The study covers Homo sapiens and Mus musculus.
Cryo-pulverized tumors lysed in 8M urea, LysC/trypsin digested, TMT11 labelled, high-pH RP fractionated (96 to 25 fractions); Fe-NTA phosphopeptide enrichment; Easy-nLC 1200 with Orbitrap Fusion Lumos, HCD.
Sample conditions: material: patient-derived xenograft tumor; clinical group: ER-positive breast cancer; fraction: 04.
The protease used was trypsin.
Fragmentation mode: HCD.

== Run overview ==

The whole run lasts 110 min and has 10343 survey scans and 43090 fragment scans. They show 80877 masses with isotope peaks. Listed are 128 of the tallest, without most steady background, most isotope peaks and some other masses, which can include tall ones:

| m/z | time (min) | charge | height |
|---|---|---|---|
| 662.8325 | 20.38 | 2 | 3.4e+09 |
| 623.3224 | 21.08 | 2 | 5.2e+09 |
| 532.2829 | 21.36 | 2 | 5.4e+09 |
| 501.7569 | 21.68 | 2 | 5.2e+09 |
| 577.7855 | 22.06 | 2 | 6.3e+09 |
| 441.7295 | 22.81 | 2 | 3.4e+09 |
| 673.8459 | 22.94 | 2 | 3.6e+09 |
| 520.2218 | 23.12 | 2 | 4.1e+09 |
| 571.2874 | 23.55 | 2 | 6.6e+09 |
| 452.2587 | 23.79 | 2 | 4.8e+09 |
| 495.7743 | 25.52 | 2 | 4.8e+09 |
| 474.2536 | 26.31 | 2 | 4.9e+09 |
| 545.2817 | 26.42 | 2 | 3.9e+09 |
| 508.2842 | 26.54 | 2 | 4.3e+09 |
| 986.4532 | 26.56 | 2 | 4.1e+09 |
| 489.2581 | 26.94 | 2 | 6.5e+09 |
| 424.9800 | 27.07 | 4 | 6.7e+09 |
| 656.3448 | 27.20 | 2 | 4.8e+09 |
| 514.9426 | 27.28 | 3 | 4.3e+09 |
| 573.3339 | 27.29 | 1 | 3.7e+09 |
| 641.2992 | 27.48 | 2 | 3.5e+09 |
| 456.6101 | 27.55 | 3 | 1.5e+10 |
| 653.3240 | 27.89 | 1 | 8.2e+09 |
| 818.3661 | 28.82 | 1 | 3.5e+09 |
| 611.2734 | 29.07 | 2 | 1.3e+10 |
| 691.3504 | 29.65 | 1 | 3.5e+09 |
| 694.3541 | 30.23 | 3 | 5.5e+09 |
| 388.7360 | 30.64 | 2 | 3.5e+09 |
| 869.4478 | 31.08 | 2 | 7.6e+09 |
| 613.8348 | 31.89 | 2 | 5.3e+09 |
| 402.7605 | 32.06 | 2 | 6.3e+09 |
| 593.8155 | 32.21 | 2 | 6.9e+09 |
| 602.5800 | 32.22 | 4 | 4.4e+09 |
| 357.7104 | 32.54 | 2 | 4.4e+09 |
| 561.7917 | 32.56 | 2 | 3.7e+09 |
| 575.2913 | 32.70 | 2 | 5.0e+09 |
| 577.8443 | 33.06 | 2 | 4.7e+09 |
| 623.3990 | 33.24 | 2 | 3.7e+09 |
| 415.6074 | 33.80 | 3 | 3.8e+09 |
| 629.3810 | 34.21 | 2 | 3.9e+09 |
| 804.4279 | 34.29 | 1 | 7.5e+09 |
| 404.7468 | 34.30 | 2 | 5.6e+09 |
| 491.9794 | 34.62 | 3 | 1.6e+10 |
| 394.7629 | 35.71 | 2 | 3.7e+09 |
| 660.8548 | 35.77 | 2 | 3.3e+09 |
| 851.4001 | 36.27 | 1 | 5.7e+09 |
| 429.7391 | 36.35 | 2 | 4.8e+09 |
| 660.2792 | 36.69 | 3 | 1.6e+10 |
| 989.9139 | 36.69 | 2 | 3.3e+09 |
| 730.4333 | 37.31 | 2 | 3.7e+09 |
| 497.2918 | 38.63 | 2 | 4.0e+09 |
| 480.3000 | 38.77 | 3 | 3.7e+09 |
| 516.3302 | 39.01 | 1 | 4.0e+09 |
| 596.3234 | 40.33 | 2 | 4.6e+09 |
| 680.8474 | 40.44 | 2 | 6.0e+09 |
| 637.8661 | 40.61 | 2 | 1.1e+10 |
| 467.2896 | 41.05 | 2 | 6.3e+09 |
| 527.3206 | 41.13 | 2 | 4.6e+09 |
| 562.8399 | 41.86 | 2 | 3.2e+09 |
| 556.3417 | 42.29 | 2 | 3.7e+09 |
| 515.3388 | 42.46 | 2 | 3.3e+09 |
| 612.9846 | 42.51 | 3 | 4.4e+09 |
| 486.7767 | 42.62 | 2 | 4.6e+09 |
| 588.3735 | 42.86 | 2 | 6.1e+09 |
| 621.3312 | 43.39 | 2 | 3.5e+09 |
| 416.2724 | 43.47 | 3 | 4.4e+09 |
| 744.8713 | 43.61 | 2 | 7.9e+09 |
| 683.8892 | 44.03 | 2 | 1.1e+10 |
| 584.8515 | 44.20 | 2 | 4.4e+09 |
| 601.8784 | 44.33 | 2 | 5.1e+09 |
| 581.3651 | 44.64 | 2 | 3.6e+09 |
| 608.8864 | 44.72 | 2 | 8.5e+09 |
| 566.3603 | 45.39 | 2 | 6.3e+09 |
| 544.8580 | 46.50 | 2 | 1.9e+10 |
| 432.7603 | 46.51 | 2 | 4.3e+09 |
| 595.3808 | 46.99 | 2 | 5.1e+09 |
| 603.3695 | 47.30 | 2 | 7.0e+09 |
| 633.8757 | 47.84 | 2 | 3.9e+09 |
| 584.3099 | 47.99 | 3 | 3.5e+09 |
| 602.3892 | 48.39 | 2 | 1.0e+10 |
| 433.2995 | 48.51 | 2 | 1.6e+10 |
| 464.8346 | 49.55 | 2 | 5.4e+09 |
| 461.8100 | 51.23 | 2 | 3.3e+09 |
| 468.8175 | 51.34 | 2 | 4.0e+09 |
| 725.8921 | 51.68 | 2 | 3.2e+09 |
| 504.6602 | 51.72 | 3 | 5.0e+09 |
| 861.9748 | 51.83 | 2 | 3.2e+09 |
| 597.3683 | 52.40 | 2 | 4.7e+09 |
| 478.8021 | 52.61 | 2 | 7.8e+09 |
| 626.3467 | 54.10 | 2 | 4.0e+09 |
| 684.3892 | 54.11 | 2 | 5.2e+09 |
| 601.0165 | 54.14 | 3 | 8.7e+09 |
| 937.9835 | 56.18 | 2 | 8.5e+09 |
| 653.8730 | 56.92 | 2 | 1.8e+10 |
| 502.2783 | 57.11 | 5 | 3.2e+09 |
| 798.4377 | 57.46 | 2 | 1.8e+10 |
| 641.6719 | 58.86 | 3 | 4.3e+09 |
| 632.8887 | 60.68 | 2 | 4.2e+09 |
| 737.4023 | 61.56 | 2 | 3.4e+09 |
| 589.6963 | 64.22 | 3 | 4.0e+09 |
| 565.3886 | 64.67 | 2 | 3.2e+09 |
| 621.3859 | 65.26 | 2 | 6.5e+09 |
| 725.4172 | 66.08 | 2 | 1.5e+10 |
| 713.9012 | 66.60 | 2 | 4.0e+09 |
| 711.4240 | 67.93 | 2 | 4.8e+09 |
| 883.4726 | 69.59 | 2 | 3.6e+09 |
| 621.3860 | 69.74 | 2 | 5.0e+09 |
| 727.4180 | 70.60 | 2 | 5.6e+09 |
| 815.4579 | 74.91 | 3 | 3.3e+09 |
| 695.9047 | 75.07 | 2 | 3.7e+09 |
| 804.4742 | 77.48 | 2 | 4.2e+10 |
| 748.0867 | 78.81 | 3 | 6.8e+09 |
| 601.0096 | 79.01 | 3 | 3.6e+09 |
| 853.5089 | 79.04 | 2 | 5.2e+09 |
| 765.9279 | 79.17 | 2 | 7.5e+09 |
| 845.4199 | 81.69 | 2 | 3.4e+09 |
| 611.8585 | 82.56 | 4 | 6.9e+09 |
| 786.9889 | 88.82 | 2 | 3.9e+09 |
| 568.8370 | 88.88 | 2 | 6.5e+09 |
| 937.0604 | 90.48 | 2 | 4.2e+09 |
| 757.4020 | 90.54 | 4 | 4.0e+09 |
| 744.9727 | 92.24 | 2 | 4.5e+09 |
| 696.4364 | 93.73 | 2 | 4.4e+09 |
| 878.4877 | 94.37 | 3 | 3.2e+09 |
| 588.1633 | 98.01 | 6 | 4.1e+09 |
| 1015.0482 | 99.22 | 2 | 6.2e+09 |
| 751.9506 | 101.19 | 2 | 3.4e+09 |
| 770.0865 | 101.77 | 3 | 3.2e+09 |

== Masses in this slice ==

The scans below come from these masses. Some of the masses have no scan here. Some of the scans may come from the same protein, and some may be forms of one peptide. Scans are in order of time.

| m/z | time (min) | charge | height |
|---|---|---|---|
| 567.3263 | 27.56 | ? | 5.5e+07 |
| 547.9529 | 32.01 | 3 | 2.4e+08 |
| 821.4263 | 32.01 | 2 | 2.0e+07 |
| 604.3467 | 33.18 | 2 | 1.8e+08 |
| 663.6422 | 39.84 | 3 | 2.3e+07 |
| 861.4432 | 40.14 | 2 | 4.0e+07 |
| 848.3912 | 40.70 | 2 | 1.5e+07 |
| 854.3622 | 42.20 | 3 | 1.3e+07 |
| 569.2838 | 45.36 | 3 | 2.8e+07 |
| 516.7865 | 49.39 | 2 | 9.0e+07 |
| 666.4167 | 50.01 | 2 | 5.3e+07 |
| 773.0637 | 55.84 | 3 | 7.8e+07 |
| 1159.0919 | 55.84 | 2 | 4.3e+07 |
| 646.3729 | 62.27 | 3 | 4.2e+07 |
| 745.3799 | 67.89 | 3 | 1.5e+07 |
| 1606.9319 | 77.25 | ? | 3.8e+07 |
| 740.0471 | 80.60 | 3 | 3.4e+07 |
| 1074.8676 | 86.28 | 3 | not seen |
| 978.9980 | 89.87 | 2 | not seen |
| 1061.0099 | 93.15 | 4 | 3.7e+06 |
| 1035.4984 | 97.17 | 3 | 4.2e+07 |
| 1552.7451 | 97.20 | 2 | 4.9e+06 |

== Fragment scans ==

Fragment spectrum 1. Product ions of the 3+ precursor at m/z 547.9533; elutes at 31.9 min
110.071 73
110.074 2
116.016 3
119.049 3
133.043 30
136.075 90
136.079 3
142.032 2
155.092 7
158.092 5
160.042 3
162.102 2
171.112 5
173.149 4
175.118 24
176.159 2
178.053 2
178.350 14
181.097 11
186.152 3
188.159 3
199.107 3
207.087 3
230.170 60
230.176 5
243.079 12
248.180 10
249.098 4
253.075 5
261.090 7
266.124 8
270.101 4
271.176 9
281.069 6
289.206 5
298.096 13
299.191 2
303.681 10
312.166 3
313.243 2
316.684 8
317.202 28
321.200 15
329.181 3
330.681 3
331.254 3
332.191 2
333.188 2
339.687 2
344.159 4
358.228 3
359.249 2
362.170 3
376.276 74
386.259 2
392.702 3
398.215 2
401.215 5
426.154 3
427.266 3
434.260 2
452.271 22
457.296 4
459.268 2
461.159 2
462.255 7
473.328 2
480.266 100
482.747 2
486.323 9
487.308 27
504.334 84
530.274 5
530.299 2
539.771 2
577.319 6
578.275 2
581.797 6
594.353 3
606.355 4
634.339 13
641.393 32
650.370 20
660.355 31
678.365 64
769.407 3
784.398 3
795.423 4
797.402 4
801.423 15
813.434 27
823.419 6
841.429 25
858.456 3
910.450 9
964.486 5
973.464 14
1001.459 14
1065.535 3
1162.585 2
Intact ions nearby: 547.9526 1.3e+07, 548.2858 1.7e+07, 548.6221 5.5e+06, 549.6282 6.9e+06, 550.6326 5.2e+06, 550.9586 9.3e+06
Fragment annotation: 110.07 is imm. H | 133.04 is imm. C(cam) | 136.08 is imm. Y | 171.11 is internal PT-CO | 181.10 is internal PT-H2O | 199.11 is internal PT | 230.17 is intact tag | 266.12 is internal HQ | 270.10 is internal C[Carbamidomethyl]H-CO | 289.21 is a1 | 298.10 is internal C[Carbamidomethyl]H | 317.20 is b1 | 321.20 is y3(2+) | 344.16 is internal YPT-H2O | 359.25 is y1-NH3 | 362.17 is internal YPT | 376.28 is y1 | 392.70 is y4-NH3(2+) | 401.22 is y4(2+) | 426.15 is internal C[Carbamidomethyl]HQ | 452.27 is a2 | 461.16 is internal YC[Carbamidomethyl]H | 462.26 is b2-H2O | 480.27 is b2 | 482.75 is y5(2+) | 486.32 is y2-H2O | 487.31 is y2-NH3 | 504.33 is y2 | 577.32 is b3 | 581.80 is y7(2+) | 641.39 is y3 | 650.37 is a4 | 660.36 is b4-H2O | 678.37 is b4 | 784.40 is y4-NH3 | 801.42 is y4 | 813.43 is a5 | 823.42 is b5-H2O | 841.43 is b5 | 964.49 is y5 | 973.46 is a6 | 1001.46 is b6 | 1065.54 is y6 | 1162.59 is y7
Candidate: [TMT6plex]-SYPTYC[Carbamidomethyl]HQK[TMT6plex]
Estimated probability: 99%

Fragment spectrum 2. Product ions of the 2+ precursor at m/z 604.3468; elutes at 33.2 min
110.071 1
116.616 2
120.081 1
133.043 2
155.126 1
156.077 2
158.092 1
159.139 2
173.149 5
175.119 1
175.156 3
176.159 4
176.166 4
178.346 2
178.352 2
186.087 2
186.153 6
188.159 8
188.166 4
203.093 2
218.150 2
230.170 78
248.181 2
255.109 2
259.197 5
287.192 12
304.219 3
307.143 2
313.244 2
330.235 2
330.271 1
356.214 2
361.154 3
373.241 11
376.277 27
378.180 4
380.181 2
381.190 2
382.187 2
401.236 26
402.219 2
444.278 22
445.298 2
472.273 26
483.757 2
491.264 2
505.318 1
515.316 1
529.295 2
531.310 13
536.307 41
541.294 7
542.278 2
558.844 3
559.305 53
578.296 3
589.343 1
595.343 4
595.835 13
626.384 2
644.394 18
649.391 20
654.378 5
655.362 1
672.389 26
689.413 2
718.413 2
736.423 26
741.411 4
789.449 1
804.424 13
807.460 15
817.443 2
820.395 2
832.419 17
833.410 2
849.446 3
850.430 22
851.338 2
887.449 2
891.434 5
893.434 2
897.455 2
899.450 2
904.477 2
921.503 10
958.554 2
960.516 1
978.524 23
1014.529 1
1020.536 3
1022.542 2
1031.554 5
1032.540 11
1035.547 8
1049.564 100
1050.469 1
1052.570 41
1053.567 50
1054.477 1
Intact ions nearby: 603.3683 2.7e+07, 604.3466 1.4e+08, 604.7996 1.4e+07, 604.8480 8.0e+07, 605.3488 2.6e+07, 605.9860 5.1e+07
Fragment annotation: 133.04 is imm. C(cam) | 158.09 is internal NA-CO | 186.09 is internal NA | 230.17 is intact tag | 259.20 is a1 | 287.19 is b1 | 361.15 is internal SLC[Carbamidomethyl] | 373.24 is a2 | 376.28 is y1 | 401.24 is b2 | 444.28 is a3 | 472.27 is b3 | 531.31 is a4 | 536.31 is y2 | 541.29 is b4-H2O | 542.28 is b4-NH3 | 559.31 is b4 | 595.34 is parent-H2O(2+) | 595.84 is parent-NH3(2+) | 644.39 is a5 | 649.39 is y3 | 654.38 is b5-H2O | 655.36 is b5-NH3 | 672.39 is b5 | 718.41 is y4-H2O | 736.42 is y4 | 789.45 is y5-H2O | 804.42 is a6 | 807.46 is y5 | 832.42 is b6 | 904.48 is y6-NH3 | 921.50 is y6
Candidate: [TMT6plex]-GNASLC[Carbamidomethyl]K[TMT6plex]
Estimated probability: 99%

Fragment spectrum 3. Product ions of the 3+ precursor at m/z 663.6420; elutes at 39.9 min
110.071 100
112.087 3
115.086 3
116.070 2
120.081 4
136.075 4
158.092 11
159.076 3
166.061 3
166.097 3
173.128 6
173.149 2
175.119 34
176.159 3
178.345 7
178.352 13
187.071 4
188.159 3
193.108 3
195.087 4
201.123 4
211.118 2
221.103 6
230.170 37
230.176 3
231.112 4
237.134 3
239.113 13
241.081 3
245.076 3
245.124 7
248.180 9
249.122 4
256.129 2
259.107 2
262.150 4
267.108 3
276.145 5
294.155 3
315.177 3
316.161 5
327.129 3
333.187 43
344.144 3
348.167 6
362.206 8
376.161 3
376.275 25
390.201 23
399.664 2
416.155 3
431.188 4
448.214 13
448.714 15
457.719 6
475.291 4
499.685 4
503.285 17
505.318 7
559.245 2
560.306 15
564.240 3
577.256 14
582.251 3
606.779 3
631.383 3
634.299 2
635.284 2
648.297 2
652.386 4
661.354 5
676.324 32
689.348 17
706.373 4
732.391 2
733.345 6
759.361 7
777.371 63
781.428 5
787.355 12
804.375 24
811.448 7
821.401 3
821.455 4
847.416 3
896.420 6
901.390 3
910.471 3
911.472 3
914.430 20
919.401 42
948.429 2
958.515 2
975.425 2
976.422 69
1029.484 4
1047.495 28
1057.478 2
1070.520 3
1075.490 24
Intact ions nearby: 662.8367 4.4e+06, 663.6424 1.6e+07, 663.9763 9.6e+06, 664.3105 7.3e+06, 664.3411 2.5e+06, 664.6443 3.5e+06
Fragment annotation: 110.07 is imm. H | 112.09 is imm. R-NH3 | 158.09 is y1-NH3 | 159.08 is internal AS | 173.13 is internal TV-CO | 175.12 is y1 | 187.07 is internal GE | 201.12 is internal TV | 211.12 is internal HT-CO | 221.10 is internal HT-H2O | 230.17 is intact tag | 237.13 is internal VH | 239.11 is internal HT | 245.08 is internal ED | 245.12 is y2-NH3 | 262.15 is y2 | 294.16 is internal GVH | 315.18 is y3-H2O | 316.16 is y3-NH3 | 333.19 is y3 | 344.14 is internal VED | 362.21 is a1 | 390.20 is b1 | 431.19 is y4-NH3 | 448.21 is y4 | 448.71 is y8-H2O(2+) | 457.72 is y8(2+) | 475.29 is a2 | 503.29 is b2 | 559.25 is y5-H2O | 560.31 is b3 | 577.26 is y5 | 606.78 is b9(2+) | 648.30 is b10-H2O(2+) | 661.35 is a4 | 676.32 is y6 | 689.35 is b4 | 759.36 is y7-H2O | 777.37 is y7 | 804.38 is b5 | 896.42 is y8-H2O | 901.39 is b6-H2O | 914.43 is y8 | 919.40 is b6 | 948.43 is a7 | 976.42 is b7 | 1047.50 is a8 | 1057.48 is b8-H2O | 1070.52 is y10 | 1075.49 is b8
Candidate: [TMT6plex]-C[Carbamidomethyl]LGEDDGVHTVEDASR
Estimated probability: 99%

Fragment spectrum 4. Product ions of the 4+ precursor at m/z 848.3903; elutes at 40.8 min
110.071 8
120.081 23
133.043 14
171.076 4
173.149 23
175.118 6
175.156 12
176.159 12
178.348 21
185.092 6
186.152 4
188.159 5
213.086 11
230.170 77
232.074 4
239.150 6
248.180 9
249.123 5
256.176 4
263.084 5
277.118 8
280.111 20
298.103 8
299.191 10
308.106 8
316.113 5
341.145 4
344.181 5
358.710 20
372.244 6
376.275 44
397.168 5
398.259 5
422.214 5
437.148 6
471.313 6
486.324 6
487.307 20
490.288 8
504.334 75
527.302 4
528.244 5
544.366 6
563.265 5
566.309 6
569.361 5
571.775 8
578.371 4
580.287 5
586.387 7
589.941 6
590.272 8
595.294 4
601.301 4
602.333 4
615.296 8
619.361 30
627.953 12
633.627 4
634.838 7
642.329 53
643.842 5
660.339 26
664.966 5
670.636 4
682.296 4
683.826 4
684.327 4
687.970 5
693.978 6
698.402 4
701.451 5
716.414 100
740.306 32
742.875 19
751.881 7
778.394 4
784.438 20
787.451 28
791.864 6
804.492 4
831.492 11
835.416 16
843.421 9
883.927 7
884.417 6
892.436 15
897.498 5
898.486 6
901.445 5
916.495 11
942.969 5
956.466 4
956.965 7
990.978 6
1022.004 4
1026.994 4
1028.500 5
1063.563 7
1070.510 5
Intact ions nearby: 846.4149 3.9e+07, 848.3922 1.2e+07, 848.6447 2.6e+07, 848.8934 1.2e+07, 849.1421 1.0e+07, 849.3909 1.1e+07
Fragment annotation: nothing assigned
Candidate: unknown

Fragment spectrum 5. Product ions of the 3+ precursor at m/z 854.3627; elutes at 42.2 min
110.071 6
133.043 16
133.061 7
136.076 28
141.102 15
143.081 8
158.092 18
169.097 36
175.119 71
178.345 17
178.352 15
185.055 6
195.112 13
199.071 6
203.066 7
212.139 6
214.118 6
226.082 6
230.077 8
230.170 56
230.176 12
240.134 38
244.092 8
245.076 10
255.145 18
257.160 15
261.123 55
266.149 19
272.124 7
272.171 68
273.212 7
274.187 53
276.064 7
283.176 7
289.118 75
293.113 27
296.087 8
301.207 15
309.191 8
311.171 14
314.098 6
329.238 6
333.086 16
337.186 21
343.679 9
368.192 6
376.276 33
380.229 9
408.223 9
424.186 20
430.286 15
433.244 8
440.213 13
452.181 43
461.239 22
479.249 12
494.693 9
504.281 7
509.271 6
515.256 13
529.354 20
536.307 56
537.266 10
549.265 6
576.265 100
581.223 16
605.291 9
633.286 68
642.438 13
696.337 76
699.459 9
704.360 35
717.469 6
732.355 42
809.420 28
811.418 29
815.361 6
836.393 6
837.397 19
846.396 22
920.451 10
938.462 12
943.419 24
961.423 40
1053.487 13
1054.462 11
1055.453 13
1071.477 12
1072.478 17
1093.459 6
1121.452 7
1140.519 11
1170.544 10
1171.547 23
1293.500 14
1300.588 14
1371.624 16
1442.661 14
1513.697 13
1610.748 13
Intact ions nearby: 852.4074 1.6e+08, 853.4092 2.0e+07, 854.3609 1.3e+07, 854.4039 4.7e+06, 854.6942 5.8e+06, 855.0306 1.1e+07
Fragment annotation: 133.04 is imm. C(cam) | 230.17 is intact tag | 272.12 is internal N[Deamidated]GV | 273.21 is a1 | 301.21 is b1 | 333.09 is internal C[Carbamidomethyl]N[Deamidated]G | 376.28 is y1 | 433.24 is a2 | 461.24 is b2 | 536.31 is y2 | 576.27 is b3 | 605.29 is a4 | 633.29 is b4 | 696.34 is y3 | 704.36 is a5 | 732.36 is b5 | 809.42 is y4 | 846.40 is b6 | 920.45 is y5-H2O | 938.46 is y5 | 943.42 is b7-H2O | 961.42 is b7 | 1053.49 is y6 | 1093.46 is a8 | 1121.45 is b8 | 1140.52 is y7 | 1293.50 is b10
Candidate: [TMT6plex]-AC[Carbamidomethyl]N[Deamidated]GVNDC[Carbamidomethyl]GDQSDELC[Carbamidomethyl]C[Carbamidomethyl]K[TMT6plex]
Estimated probability: 99%

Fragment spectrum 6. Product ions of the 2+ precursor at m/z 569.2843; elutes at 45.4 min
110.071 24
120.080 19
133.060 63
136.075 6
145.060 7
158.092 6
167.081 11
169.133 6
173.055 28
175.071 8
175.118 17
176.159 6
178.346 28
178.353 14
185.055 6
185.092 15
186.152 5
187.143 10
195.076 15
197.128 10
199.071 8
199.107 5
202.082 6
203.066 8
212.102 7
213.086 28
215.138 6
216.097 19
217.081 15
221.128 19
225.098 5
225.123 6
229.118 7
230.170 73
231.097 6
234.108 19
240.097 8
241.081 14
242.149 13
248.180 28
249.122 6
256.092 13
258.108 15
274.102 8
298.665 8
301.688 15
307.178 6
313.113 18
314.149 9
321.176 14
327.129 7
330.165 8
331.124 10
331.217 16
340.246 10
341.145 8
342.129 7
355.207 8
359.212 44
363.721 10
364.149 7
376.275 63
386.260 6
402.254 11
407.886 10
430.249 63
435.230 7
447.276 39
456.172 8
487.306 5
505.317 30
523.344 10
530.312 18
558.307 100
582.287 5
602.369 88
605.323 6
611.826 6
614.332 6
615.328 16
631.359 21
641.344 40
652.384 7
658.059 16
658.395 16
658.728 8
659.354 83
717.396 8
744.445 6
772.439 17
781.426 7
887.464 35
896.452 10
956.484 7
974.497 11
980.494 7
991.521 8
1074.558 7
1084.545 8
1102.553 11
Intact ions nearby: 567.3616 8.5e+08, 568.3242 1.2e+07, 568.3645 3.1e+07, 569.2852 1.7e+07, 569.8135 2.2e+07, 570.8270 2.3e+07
Fragment annotation: nothing assigned
Candidate: none found

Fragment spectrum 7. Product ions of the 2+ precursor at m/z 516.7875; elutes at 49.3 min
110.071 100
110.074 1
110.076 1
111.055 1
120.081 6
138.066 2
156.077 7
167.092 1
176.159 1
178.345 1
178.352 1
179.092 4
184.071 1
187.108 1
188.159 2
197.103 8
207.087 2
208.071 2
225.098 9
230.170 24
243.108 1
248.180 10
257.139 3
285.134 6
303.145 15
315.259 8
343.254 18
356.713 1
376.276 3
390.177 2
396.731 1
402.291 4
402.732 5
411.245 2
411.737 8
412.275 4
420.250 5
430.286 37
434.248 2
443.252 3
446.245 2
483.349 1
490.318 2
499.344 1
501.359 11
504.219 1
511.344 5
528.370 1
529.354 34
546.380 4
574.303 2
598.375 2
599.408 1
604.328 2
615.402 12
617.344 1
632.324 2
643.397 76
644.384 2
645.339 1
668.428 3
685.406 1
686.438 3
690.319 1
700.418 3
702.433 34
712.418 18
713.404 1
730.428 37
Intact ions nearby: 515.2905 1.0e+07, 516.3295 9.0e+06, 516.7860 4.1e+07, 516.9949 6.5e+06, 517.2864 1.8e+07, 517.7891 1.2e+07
Fragment annotation: 110.07 is imm. H | 120.08 is imm. F | 187.11 is internal SV | 197.10 is internal SH-CO | 207.09 is internal SH-H2O | 225.10 is internal SH | 230.17 is intact tag | 285.13 is y2-H2O | 303.15 is y2 | 315.26 is a1 | 343.25 is b1 | 390.18 is y3 | 402.29 is a2 | 412.28 is b2-H2O | 430.29 is b2 | 434.25 is b6(2+) | 501.36 is a3 | 504.22 is y4 | 511.34 is b3-H2O | 529.35 is b3 | 615.40 is a4 | 643.40 is b4 | 690.32 is y6 | 702.43 is a5 | 712.42 is b5-H2O | 713.40 is b5-NH3 | 730.43 is b5
Candidate: [TMT6plex]-LSVNSHF
Estimated probability: 98%

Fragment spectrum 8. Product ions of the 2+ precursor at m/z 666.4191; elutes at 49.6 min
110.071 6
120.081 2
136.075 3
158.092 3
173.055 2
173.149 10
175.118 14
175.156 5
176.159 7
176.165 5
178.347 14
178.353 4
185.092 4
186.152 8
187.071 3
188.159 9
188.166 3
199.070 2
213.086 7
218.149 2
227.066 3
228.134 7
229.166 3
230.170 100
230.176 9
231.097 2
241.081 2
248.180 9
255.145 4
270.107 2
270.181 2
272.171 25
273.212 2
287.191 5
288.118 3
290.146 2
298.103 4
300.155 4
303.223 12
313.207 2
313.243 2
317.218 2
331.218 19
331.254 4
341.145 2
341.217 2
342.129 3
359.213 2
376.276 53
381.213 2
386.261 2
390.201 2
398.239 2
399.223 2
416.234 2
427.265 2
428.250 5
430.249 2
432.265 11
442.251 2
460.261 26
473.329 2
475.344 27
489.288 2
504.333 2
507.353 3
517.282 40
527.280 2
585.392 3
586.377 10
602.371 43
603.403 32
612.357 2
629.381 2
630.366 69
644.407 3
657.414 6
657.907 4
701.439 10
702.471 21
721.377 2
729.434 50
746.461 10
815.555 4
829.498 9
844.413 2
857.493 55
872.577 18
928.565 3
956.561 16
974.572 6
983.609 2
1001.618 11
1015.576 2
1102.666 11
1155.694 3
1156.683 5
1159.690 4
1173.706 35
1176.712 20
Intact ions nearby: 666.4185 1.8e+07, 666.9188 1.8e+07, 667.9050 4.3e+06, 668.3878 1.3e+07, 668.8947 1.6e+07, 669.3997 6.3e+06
Fragment annotation: 187.07 is internal EG | 228.13 is internal VQ | 230.17 is intact tag | 270.18 is internal GLV | 300.16 is internal EGL | 303.22 is a1 | 331.22 is b1 | 341.22 is internal LVQ | 376.28 is y1 | 398.24 is internal GLVQ | 399.22 is internal EGLV | 432.27 is a2 | 442.25 is b2-H2O | 460.26 is b2 | 475.34 is y2 | 489.29 is a3 | 517.28 is b3 | 585.39 is y3-H2O | 586.38 is y3-NH3 | 602.37 is a4 | 603.40 is y3 | 612.36 is b4-H2O | 630.37 is b4 | 657.41 is parent-H2O(2+) | 657.91 is parent-NH3(2+) | 701.44 is a5 | 702.47 is y4 | 729.43 is b5 | 815.56 is y5 | 829.50 is a6 | 857.49 is b6 | 872.58 is y6 | 928.57 is a7 | 956.56 is b7 | 983.61 is y7-H2O | 1001.62 is y7
Candidate: [TMT6plex]-TEGLVQVK[TMT6plex]
Estimated probability: 99%

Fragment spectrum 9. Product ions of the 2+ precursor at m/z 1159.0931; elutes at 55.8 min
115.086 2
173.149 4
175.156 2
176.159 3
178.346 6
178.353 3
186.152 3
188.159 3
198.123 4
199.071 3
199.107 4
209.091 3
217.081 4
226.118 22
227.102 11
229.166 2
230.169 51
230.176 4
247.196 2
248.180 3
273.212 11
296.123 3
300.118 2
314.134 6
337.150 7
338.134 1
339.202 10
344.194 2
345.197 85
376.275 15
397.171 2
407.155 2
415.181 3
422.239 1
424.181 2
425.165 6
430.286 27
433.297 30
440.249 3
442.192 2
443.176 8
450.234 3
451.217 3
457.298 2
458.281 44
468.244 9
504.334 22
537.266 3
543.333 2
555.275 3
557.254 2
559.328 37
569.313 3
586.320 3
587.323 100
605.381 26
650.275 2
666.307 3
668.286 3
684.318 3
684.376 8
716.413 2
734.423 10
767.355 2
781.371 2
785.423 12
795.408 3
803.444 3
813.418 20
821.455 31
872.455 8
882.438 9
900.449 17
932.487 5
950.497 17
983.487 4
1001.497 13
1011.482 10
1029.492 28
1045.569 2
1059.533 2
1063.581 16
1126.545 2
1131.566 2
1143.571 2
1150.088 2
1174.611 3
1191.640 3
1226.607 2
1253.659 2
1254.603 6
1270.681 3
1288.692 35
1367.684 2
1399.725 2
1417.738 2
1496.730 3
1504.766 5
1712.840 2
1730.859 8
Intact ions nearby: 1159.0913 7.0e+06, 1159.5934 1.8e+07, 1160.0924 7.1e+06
Fragment annotation: 198.12 is internal PQ-CO | 199.07 is internal ES-H2O | 199.11 is internal EP-CO | 209.09 is internal EP-H2O | 217.08 is internal ES | 226.12 is internal PQ | 227.10 is internal EP | 230.17 is intact tag | 296.12 is internal PES-H2O | 314.13 is internal PES | 339.20 is internal PQL | 345.20 is b1 | 376.28 is y1 | 430.29 is a2 | 433.30 is y2 | 442.19 is internal SEPQ | 443.18 is internal EPES | 458.28 is b2 | 468.24 is internal EPQL | 504.33 is y3 | 555.28 is internal PQLES | 559.33 is a3 | 569.31 is b3-H2O | 587.32 is b3 | 605.38 is y4 | 668.29 is internal PESEPQ | 684.32 is internal PQLESE | 684.38 is b4 | 716.41 is y5-H2O | 734.42 is y5 | 785.42 is a5 | 795.41 is b5-H2O | 803.44 is y6-H2O | 813.42 is b5 | 821.46 is y6 | 872.46 is a6 | 882.44 is b6-H2O | 900.45 is b6 | 932.49 is y7-H2O | 950.50 is y7 | 1001.50 is a7 | 1011.48 is b7-H2O | 1029.49 is b7 | 1045.57 is y8-H2O | 1063.58 is y8 | 1126.55 is b8 | 1150.09 is parent-H2O(2+) | 1174.61 is y9-NH3 | 1191.64 is y9 | 1226.61 is a9 | 1254.60 is b9 | 1270.68 is y10-H2O | 1288.69 is y10 | 1367.68 is b10 | 1399.73 is y11-H2O | 1417.74 is y11 | 1496.73 is b11 | 1504.77 is y12 | 1730.86 is y14
Candidate: [TMT6plex]-DLEPESEPQLESETAGK[TMT6plex]
Estimated probability: 99%

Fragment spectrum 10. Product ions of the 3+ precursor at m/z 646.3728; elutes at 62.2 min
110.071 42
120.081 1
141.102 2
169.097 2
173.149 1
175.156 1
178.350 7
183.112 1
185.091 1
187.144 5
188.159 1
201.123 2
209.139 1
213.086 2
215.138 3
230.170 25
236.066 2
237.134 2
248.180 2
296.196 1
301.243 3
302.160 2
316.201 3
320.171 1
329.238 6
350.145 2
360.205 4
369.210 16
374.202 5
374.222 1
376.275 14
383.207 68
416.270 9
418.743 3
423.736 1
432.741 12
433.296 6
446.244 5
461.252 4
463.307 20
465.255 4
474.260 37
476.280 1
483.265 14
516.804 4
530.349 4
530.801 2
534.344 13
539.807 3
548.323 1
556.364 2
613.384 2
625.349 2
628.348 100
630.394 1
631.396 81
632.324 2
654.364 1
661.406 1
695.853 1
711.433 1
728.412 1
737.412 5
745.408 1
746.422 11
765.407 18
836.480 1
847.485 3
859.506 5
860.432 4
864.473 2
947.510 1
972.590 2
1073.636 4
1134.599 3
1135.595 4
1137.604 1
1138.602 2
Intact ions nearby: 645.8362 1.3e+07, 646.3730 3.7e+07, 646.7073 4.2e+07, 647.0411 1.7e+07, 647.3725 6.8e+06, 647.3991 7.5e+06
Fragment annotation: 110.07 is imm. H | 141.10 is internal PA-CO | 169.10 is internal PA | 183.11 is internal VT-H2O | 185.09 is internal SP | 187.14 is internal TL-CO | 201.12 is internal VT | 209.14 is internal HV-CO | 213.09 is internal PD | 215.14 is internal TL | 230.17 is intact tag | 237.13 is internal HV | 301.24 is a1 | 316.20 is y4(2+) | 329.24 is b1 | 350.15 is internal PDH | 374.20 is b5-H2O(2+) | 376.28 is y1 | 383.21 is b5(2+) | 416.27 is b2 | 423.74 is b6-H2O(2+) | 432.74 is b6(2+) | 463.31 is y2 | 474.26 is b7-H2O(2+) | 483.27 is b7(2+) | 530.80 is b8-H2O(2+) | 534.34 is y3 | 539.81 is b8(2+) | 613.38 is y4-H2O | 628.35 is b4 | 631.40 is y4 | 728.41 is y5-H2O | 737.41 is a5 | 746.42 is y5 | 765.41 is b5 | 836.48 is a6 | 859.51 is y6 | 864.47 is b6 | 947.51 is b7-H2O | 972.59 is y7 | 1073.64 is y8
Candidate: [TMT6plex]-VSPDHVTLLDPASK[TMT6plex]
Estimated probability: 99%

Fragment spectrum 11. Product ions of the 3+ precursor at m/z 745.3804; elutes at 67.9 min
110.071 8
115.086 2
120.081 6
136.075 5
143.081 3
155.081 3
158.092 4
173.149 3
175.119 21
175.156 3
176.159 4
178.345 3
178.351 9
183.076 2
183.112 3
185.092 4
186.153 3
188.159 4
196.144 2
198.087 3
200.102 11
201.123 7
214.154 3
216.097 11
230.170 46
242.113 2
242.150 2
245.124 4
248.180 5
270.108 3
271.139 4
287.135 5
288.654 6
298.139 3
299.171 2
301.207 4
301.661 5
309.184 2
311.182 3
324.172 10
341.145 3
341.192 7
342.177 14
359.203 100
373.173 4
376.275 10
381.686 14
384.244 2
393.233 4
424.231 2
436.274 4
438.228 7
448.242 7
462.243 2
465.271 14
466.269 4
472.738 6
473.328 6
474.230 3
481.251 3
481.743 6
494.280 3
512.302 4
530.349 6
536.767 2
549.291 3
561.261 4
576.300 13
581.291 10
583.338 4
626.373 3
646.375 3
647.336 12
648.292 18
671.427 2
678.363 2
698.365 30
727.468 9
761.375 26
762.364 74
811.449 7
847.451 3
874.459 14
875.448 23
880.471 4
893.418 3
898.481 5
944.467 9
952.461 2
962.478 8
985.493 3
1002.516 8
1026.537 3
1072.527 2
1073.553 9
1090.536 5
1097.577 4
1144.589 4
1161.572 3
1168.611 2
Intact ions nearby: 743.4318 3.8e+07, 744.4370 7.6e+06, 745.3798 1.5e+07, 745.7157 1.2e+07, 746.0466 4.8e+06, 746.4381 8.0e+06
Fragment annotation: 115.09 is internal AA-CO | 143.08 is internal AA | 158.09 is y1-NH3 | 175.12 is y1 | 183.11 is internal IS-H2O | 185.09 is internal PS | 198.09 is internal SQ-H2O | 200.10 is internal QA | 201.12 is internal IS | 214.15 is internal QI-CO | 216.10 is internal SQ | 230.17 is intact tag | 242.15 is internal QI | 245.12 is y2-NH3 | 271.14 is internal QAA | 287.14 is internal SQA | 301.21 is b1 | 341.19 is y3-H2O | 342.18 is y3-NH3 | 359.20 is y3 | 384.24 is b2-CH4SO | 448.24 is b2 | 474.23 is y4 | 512.30 is b3-CH4SO | 561.26 is y5 | 576.30 is b3 | 583.34 is b4-CH4SO | 647.34 is b4 | 648.29 is y6 | 698.37 is b5-CH4SO | 761.38 is y7 | 762.36 is b5 | 811.45 is b6-CH4SO | 847.45 is a6 | 874.46 is y8 | 875.45 is b6 | 898.48 is b7-CH4SO | 944.47 is b7-H2O | 962.48 is b7 | 985.49 is y9-NH3 | 1002.52 is y9 | 1026.54 is b8-CH4SO | 1072.53 is b8-H2O | 1073.55 is y10 | 1090.54 is b8 | 1097.58 is b9-CH4SO | 1144.59 is y11 | 1161.57 is b9 | 1168.61 is b10-CH4SO
Candidate: [TMT6plex]-AM[Oxidation]QADISQAAQILSSDPSR
Estimated probability: 99%

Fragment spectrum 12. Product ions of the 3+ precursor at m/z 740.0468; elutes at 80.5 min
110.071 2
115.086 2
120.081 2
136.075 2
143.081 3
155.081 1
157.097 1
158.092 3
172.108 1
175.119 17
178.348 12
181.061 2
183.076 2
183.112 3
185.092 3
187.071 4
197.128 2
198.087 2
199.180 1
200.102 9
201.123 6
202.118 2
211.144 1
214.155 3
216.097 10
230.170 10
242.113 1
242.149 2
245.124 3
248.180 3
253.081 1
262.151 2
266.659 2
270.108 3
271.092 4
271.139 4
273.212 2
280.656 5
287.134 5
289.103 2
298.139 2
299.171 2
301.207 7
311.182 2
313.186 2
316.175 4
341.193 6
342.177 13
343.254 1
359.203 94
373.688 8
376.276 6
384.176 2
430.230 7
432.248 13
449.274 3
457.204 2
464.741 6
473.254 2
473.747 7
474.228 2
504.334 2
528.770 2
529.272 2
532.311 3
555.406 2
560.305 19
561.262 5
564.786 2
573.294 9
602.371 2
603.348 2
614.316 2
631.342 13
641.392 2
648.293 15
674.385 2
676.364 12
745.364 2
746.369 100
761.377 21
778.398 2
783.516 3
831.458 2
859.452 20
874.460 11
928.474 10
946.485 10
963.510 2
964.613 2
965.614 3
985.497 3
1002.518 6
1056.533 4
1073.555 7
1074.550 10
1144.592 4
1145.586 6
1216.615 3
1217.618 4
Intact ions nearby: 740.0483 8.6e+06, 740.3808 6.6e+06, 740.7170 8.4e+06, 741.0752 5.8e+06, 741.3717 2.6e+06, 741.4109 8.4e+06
Compared with scan 11, this peptide measures about 16.00 Da lighter. Recurring here: scan 11's y4, y5, y6, y7, y8, y9, y10 and y11. Moved by the same mass: that scan's b2 to 432.25, b3 to 560.31, b4 to 631.34, b5 to 746.37, b6 to 859.45.
Fragment annotation: 115.09 is internal AA-CO | 143.08 is internal AA | 157.10 is internal PS-CO | 158.09 is y1-NH3 | 172.11 is internal QA-CO | 175.12 is y1 | 183.11 is internal IS-H2O | 185.09 is internal PS | 187.07 is internal AD | 198.09 is internal SQ-H2O | 200.10 is internal QA | 201.12 is internal IS | 214.16 is internal QI-CO | 216.10 is internal SQ | 230.17 is intact tag | 242.15 is internal QI | 245.12 is y2-NH3 | 262.15 is y2 | 271.14 is internal QAA | 273.21 is a1 | 287.13 is internal SQA | 301.21 is b1 | 313.19 is internal AQI | 341.19 is y3-H2O | 342.18 is y3-NH3 | 359.20 is y3 | 432.25 is b2 | 457.20 is y4-NH3 | 474.23 is y4 | 528.77 is y10-NH3(2+) | 529.27 is y10-NH3(2+)+i | 532.31 is a3 | 560.31 is b3 | 561.26 is y5 | 603.35 is a4 | 614.32 is b4-NH3 | 631.34 is b4 | 648.29 is y6 | 746.37 is b5 | 761.38 is y7 | 831.46 is a6 | 859.45 is b6 | 874.46 is y8 | 928.47 is b7-H2O | 946.49 is b7 | 985.50 is y9-NH3 | 1002.52 is y9 | 1056.53 is b8-H2O | 1073.56 is y10 | 1074.55 is b8 | 1144.59 is y11 | 1145.59 is b9 | 1216.62 is b10 | 1217.62 is b10+i
Candidate: [TMT6plex]-AMQADISQAAQILSSDPSR
Estimated probability: 99%

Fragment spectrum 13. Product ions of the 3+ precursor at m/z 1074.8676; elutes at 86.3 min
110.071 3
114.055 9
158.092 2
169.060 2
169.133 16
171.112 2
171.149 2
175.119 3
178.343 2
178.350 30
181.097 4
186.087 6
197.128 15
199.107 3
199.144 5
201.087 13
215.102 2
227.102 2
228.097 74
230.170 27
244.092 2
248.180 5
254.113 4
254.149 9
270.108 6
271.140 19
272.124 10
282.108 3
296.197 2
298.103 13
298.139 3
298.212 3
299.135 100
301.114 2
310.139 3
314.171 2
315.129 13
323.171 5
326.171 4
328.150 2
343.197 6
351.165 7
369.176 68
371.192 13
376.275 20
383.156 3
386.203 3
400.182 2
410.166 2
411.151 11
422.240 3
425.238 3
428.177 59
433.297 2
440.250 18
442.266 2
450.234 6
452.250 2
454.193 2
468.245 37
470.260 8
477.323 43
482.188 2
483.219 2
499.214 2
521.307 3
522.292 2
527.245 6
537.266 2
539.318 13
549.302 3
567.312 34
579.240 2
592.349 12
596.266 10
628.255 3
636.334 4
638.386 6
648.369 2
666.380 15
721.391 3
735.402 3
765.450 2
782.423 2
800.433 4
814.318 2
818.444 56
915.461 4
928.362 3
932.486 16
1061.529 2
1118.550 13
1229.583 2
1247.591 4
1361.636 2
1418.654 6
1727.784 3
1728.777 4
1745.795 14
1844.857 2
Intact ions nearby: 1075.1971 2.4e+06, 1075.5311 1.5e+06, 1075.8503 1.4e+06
Fragment annotation: 114.06 is b1 | 158.09 is internal NA-CO | 169.13 is internal VP-CO | 171.11 is internal PT-CO | 171.15 is internal VV-CO | 181.10 is internal PT-H2O | 186.09 is internal NA | 197.13 is internal VP | 199.11 is internal PT | 199.14 is internal VV | 201.09 is internal AE | 215.10 is internal DV | 227.10 is internal PE | 228.10 is b2 | 230.17 is intact tag | 244.09 is internal NE | 254.15 is internal PVG | 271.14 is a3 | 272.12 is internal VGD | 282.11 is b3-NH3 | 296.20 is internal VPV | 298.21 is internal VVV | 299.14 is b3 | 301.11 is internal EGN | 310.14 is internal PTE-H2O | 314.17 is internal DVV | 315.13 is internal NAE | 328.15 is internal PTE | 369.18 is internal PVGD | 371.19 is internal VGDV | 376.28 is y1 | 400.18 is a4 | 410.17 is b4-H2O | 411.15 is b4-NH3 | 428.18 is b4 | 468.25 is internal PVGDV | 477.32 is y2 | 499.21 is internal PTEGN | 527.25 is b5 | 567.31 is internal PVGDVV | 592.35 is y3 | 596.27 is b6-H2O | 628.26 is internal PTEGNE | 721.39 is y4 | 800.43 is y5-H2O | 818.44 is y5 | 915.46 is y6-NH3 | 932.49 is y6 | 1061.53 is y7 | 1118.55 is y8 | 1229.58 is y9-H2O | 1247.59 is y9 | 1361.64 is y10 | 1418.65 is y11 | 1727.78 is y14-H2O | 1728.78 is y14-NH3 | 1745.80 is y14 | 1844.86 is y15
Candidate: [Acetyl]-ANAEVSVPVGDVVVVPTEGNEGENPEDTK[TMT6plex]
Estimated probability: 99%

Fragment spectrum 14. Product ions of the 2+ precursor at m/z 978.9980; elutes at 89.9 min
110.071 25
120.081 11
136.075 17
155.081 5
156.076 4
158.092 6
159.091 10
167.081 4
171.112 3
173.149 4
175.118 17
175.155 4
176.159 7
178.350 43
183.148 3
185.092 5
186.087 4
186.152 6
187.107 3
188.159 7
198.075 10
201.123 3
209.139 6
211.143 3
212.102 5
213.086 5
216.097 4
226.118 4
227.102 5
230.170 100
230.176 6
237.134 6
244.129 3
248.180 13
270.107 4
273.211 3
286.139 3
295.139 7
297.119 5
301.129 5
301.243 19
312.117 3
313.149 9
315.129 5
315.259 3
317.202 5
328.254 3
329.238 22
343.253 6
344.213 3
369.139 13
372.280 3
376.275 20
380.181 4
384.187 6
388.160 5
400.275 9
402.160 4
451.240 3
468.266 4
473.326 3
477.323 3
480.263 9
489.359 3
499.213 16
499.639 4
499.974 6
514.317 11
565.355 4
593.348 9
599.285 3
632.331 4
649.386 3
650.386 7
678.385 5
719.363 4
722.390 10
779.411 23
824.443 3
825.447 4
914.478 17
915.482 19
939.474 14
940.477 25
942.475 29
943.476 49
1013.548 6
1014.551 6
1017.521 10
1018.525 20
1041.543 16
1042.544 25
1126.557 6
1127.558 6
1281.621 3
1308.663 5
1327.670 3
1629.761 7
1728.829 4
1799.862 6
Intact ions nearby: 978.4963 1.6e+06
Fragment annotation: 110.07 is imm. H | 120.08 is imm. F | 136.08 is imm. Y | 158.09 is y1-NH3 | 159.09 is imm. W | 175.12 is y1 | 230.17 is intact tag | 301.24 is a1 | 329.24 is b1 | 372.28 is a2 | 400.28 is b2 | 451.24 is y4-NH3 | 468.27 is y4 | 514.32 is b3 | 824.44 is b5 | 825.45 is b5+i | 939.47 is b6 | 940.48 is b6+i | 1017.52 is y8 | 1018.53 is y8+i
Candidate: [TMT6plex]-VANYFDWISYHVGR with an M+1 precursor
Estimated probability: 60%

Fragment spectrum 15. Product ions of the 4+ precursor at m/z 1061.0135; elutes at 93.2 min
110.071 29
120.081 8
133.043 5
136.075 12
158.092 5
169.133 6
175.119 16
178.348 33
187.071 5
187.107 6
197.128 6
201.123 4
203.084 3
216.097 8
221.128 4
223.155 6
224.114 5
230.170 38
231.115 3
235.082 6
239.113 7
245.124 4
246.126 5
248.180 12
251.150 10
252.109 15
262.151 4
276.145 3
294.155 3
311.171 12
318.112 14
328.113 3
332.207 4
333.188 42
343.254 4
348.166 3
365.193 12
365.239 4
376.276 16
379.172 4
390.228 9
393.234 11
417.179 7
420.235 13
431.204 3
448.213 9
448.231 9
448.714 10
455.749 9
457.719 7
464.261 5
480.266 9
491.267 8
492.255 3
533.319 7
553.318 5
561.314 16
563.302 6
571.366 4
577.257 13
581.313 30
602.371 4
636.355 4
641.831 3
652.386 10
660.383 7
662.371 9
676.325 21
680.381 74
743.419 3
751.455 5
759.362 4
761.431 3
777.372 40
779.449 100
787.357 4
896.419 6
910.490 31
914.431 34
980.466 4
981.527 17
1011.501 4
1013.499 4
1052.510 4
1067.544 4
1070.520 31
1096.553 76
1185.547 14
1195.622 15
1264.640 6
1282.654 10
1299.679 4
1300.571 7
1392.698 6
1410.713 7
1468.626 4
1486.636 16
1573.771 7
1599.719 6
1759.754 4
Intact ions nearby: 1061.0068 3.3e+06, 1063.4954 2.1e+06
Fragment annotation: 110.07 is imm. H | 120.08 is imm. F | 133.04 is imm. C(cam) | 136.08 is imm. Y | 158.09 is y1-NH3 | 169.13 is internal PV-CO | 175.12 is y1 | 187.07 is internal AD | 187.11 is internal VS | 197.13 is internal PV | 201.12 is internal TV | 203.08 is internal MA | 216.10 is y4-NH3(2+) | 223.16 is internal HL-CO | 224.11 is internal NH-CO | 230.17 is intact tag | 231.12 is internal VM | 239.11 is internal HT | 245.12 is y2-NH3 | 251.15 is internal HL | 252.11 is internal NH | 262.15 is y2 | 294.16 is internal GVH | 311.17 is internal PVN | 318.11 is internal MAD | 333.19 is y3 | 365.19 is internal NHL | 365.24 is a1 | 393.23 is b1 | 417.18 is internal VMAD | 448.21 is y4 | 448.23 is internal PVNH | 448.71 is y8-H2O(2+) | 457.72 is y8(2+) | 464.26 is internal VNHL | 480.27 is b2 | 553.32 is a3 | 561.31 is internal PVNHL | 563.30 is b3-H2O | 577.26 is y5 | 581.31 is b3 | 652.39 is a4 | 660.38 is internal PVNHLV | 662.37 is b4-H2O | 676.33 is y6 | 680.38 is b4 | 751.46 is a5 | 759.36 is y7-H2O | 761.43 is b5-H2O | 777.37 is y7 | 779.45 is b5 | 896.42 is y8-H2O | 910.49 is b6 | 914.43 is y8 | 981.53 is b7 | 1013.50 is y9 | 1052.51 is y10-H2O | 1067.54 is b17(2+) | 1070.52 is y10 | 1096.55 is b8 | 1185.55 is y11 | 1195.62 is b9 | 1264.64 is b10-H2O | 1282.65 is b10 | 1300.57 is y12 | 1392.70 is b11-H2O | 1410.71 is b11 | 1468.63 is y14-H2O | 1486.64 is y14 | 1573.77 is b12 | 1599.72 is y15 | 1759.75 is y16
Candidate: [TMT6plex]-YSTVVMADVSQYPVNHLVTFC[Carbamidomethyl]LGEDDGVHTVEDASR with an M+1 precursor
Estimated probability: 95%

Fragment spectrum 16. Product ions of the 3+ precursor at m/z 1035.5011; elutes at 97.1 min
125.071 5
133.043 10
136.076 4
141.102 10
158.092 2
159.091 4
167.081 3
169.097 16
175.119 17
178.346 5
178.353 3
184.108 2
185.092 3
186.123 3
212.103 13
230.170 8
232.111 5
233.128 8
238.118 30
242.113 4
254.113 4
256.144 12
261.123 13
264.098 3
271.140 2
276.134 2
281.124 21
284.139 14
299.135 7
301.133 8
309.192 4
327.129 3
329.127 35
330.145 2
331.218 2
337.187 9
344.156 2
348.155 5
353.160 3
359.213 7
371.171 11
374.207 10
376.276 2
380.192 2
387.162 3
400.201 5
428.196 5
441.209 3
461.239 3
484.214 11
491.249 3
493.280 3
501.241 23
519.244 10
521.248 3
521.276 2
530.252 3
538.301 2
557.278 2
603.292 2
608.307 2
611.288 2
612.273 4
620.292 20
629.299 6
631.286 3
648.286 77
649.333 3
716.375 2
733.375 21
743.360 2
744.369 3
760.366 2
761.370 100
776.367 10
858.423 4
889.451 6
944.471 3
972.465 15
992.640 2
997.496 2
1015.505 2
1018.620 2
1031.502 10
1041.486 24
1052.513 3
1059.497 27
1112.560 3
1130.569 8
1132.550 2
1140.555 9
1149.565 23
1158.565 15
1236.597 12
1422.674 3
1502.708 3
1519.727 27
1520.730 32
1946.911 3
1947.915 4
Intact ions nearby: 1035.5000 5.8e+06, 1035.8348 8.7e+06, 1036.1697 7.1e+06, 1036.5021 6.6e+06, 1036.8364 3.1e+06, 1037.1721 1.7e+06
Fragment annotation: 133.04 is imm. C(cam) | 136.08 is imm. Y | 141.10 is internal PA-CO | 158.09 is y1-NH3 | 159.09 is imm. W | 167.08 is internal SP-H2O | 169.10 is internal PA | 175.12 is y1 | 184.11 is internal PN-CO | 185.09 is internal SP | 212.10 is internal PN | 230.17 is intact tag | 233.13 is internal PY-CO | 256.14 is internal PW-CO | 261.12 is internal PY | 276.13 is internal FQ | 281.12 is internal PNS-H2O | 284.14 is internal PW | 299.14 is internal PNS | 327.13 is internal PND | 329.13 is internal PAC[Carbamidomethyl] | 330.15 is internal SPY-H2O | 331.22 is a1 | 348.16 is internal SPY | 353.16 is internal PWS-H2O | 359.21 is b1 | 371.17 is internal PWS | 374.21 is internal PYL | 387.16 is y3-NH3 | 428.20 is internal VPAC[Carbamidomethyl] | 461.24 is internal SPYL | 484.21 is y4-NH3 | 491.25 is a2 | 501.24 is y4 | 519.24 is b2 | 521.28 is internal PYLF | 611.29 is y5-H2O | 612.27 is y5-NH3 | 620.29 is a3 | 629.30 is y5 | 631.29 is internal PWSPY | 648.29 is b3 | 649.33 is internal PYLFQ | 733.38 is a4 | 743.36 is b4-H2O | 744.37 is internal PWSPYL | 760.37 is y12(2+) | 761.37 is b4 | 776.37 is y6 | 858.42 is b5 | 889.45 is y7 | 944.47 is a6 | 972.47 is b6 | 1031.50 is a7 | 1041.49 is b7-H2O | 1052.51 is y8 | 1059.50 is b7 | 1130.57 is a8 | 1132.55 is y9-NH3 | 1140.56 is b8-H2O | 1149.57 is y9 | 1158.57 is b8 | 1236.60 is y10 | 1422.67 is y11 | 1502.71 is y12-NH3 | 1519.73 is y12 | 1520.73 is y12+i | 1946.91 is y16 | 1947.92 is y16+i
Candidate: [TMT6plex]-EC[Carbamidomethyl]ELPNSVPAC[Carbamidomethyl]VPWSPYLFQPNDR
Estimated probability: 99%

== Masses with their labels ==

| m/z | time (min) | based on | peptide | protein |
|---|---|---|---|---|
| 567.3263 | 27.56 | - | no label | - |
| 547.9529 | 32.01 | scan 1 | [TMT6plex]-SYPTYC[Carbamidomethyl]HQK[TMT6plex] | Cfi |
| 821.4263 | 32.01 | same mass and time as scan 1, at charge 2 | [TMT6plex]-SYPTYC[Carbamidomethyl]HQK[TMT6plex] | Cfi |
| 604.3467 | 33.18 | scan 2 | [TMT6plex]-GNASLC[Carbamidomethyl]K[TMT6plex] | Cfi |
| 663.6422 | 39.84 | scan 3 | [TMT6plex]-C[Carbamidomethyl]LGEDDGVHTVEDASR | EPS8L1 |
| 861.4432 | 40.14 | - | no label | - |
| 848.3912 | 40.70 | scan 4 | no label | - |
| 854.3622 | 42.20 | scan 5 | [TMT6plex]-AC[Carbamidomethyl]N[Deamidated]GVNDC[Carbamidomethyl]GDQSDELC[Carbamidomethyl]C[Carbamidomethyl]K[TMT6plex] | Cfi |
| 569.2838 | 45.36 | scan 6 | no label | - |
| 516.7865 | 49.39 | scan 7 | [TMT6plex]-LSVNSHF | NDUFAB1 |
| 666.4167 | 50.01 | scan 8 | [TMT6plex]-TEGLVQVK[TMT6plex] | Cfi |
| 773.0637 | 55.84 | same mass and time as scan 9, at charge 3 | [TMT6plex]-DLEPESEPQLESETAGK[TMT6plex] | EPS8L1 |
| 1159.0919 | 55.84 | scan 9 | [TMT6plex]-DLEPESEPQLESETAGK[TMT6plex] | EPS8L1 |
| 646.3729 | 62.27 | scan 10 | [TMT6plex]-VSPDHVTLLDPASK[TMT6plex] | EPS8L1 |
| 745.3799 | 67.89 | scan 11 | [TMT6plex]-AM[Oxidation]QADISQAAQILSSDPSR | TMPO |
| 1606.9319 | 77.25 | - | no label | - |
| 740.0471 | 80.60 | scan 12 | [TMT6plex]-AMQADISQAAQILSSDPSR | TMPO |
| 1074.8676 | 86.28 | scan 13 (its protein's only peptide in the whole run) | [Acetyl]-ANAEVSVPVGDVVVVPTEGNEGENPEDTK[TMT6plex] | GMEB1 (rests on one peptide) |
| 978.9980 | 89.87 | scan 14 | [TMT6plex]-VANYFDWISYHVGR with an M+1 precursor (uncertain) | Cfi, if the peptide is right |
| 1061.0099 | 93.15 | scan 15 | [TMT6plex]-YSTVVMADVSQYPVNHLVTFC[Carbamidomethyl]LGEDDGVHTVEDASR with an M+1 precursor | EPS8L1 |
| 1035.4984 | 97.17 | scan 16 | [TMT6plex]-EC[Carbamidomethyl]ELPNSVPAC[Carbamidomethyl]VPWSPYLFQPNDR | Cfi |
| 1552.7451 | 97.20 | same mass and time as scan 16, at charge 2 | [TMT6plex]-EC[Carbamidomethyl]ELPNSVPAC[Carbamidomethyl]VPWSPYLFQPNDR | Cfi |

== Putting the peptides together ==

- Scans 1, 2, 5, 8 and 16: 5 peptides of Complement factor I (Cfi, Q61129, Mus musculus). These scans cover residues 84-92, 126-133, 245-262, 266-272 and 463-486 of its 603 residues. Scan 14 may belong here too.
- Scans 3, 9, 10 and 15: 4 peptides of Epidermal growth factor receptor kinase substrate 8-like protein 1 (EPS8L1, Q8TE68, Homo sapiens). These scans cover residues 25-60, 80-93 and 465-481 of its 723 residues.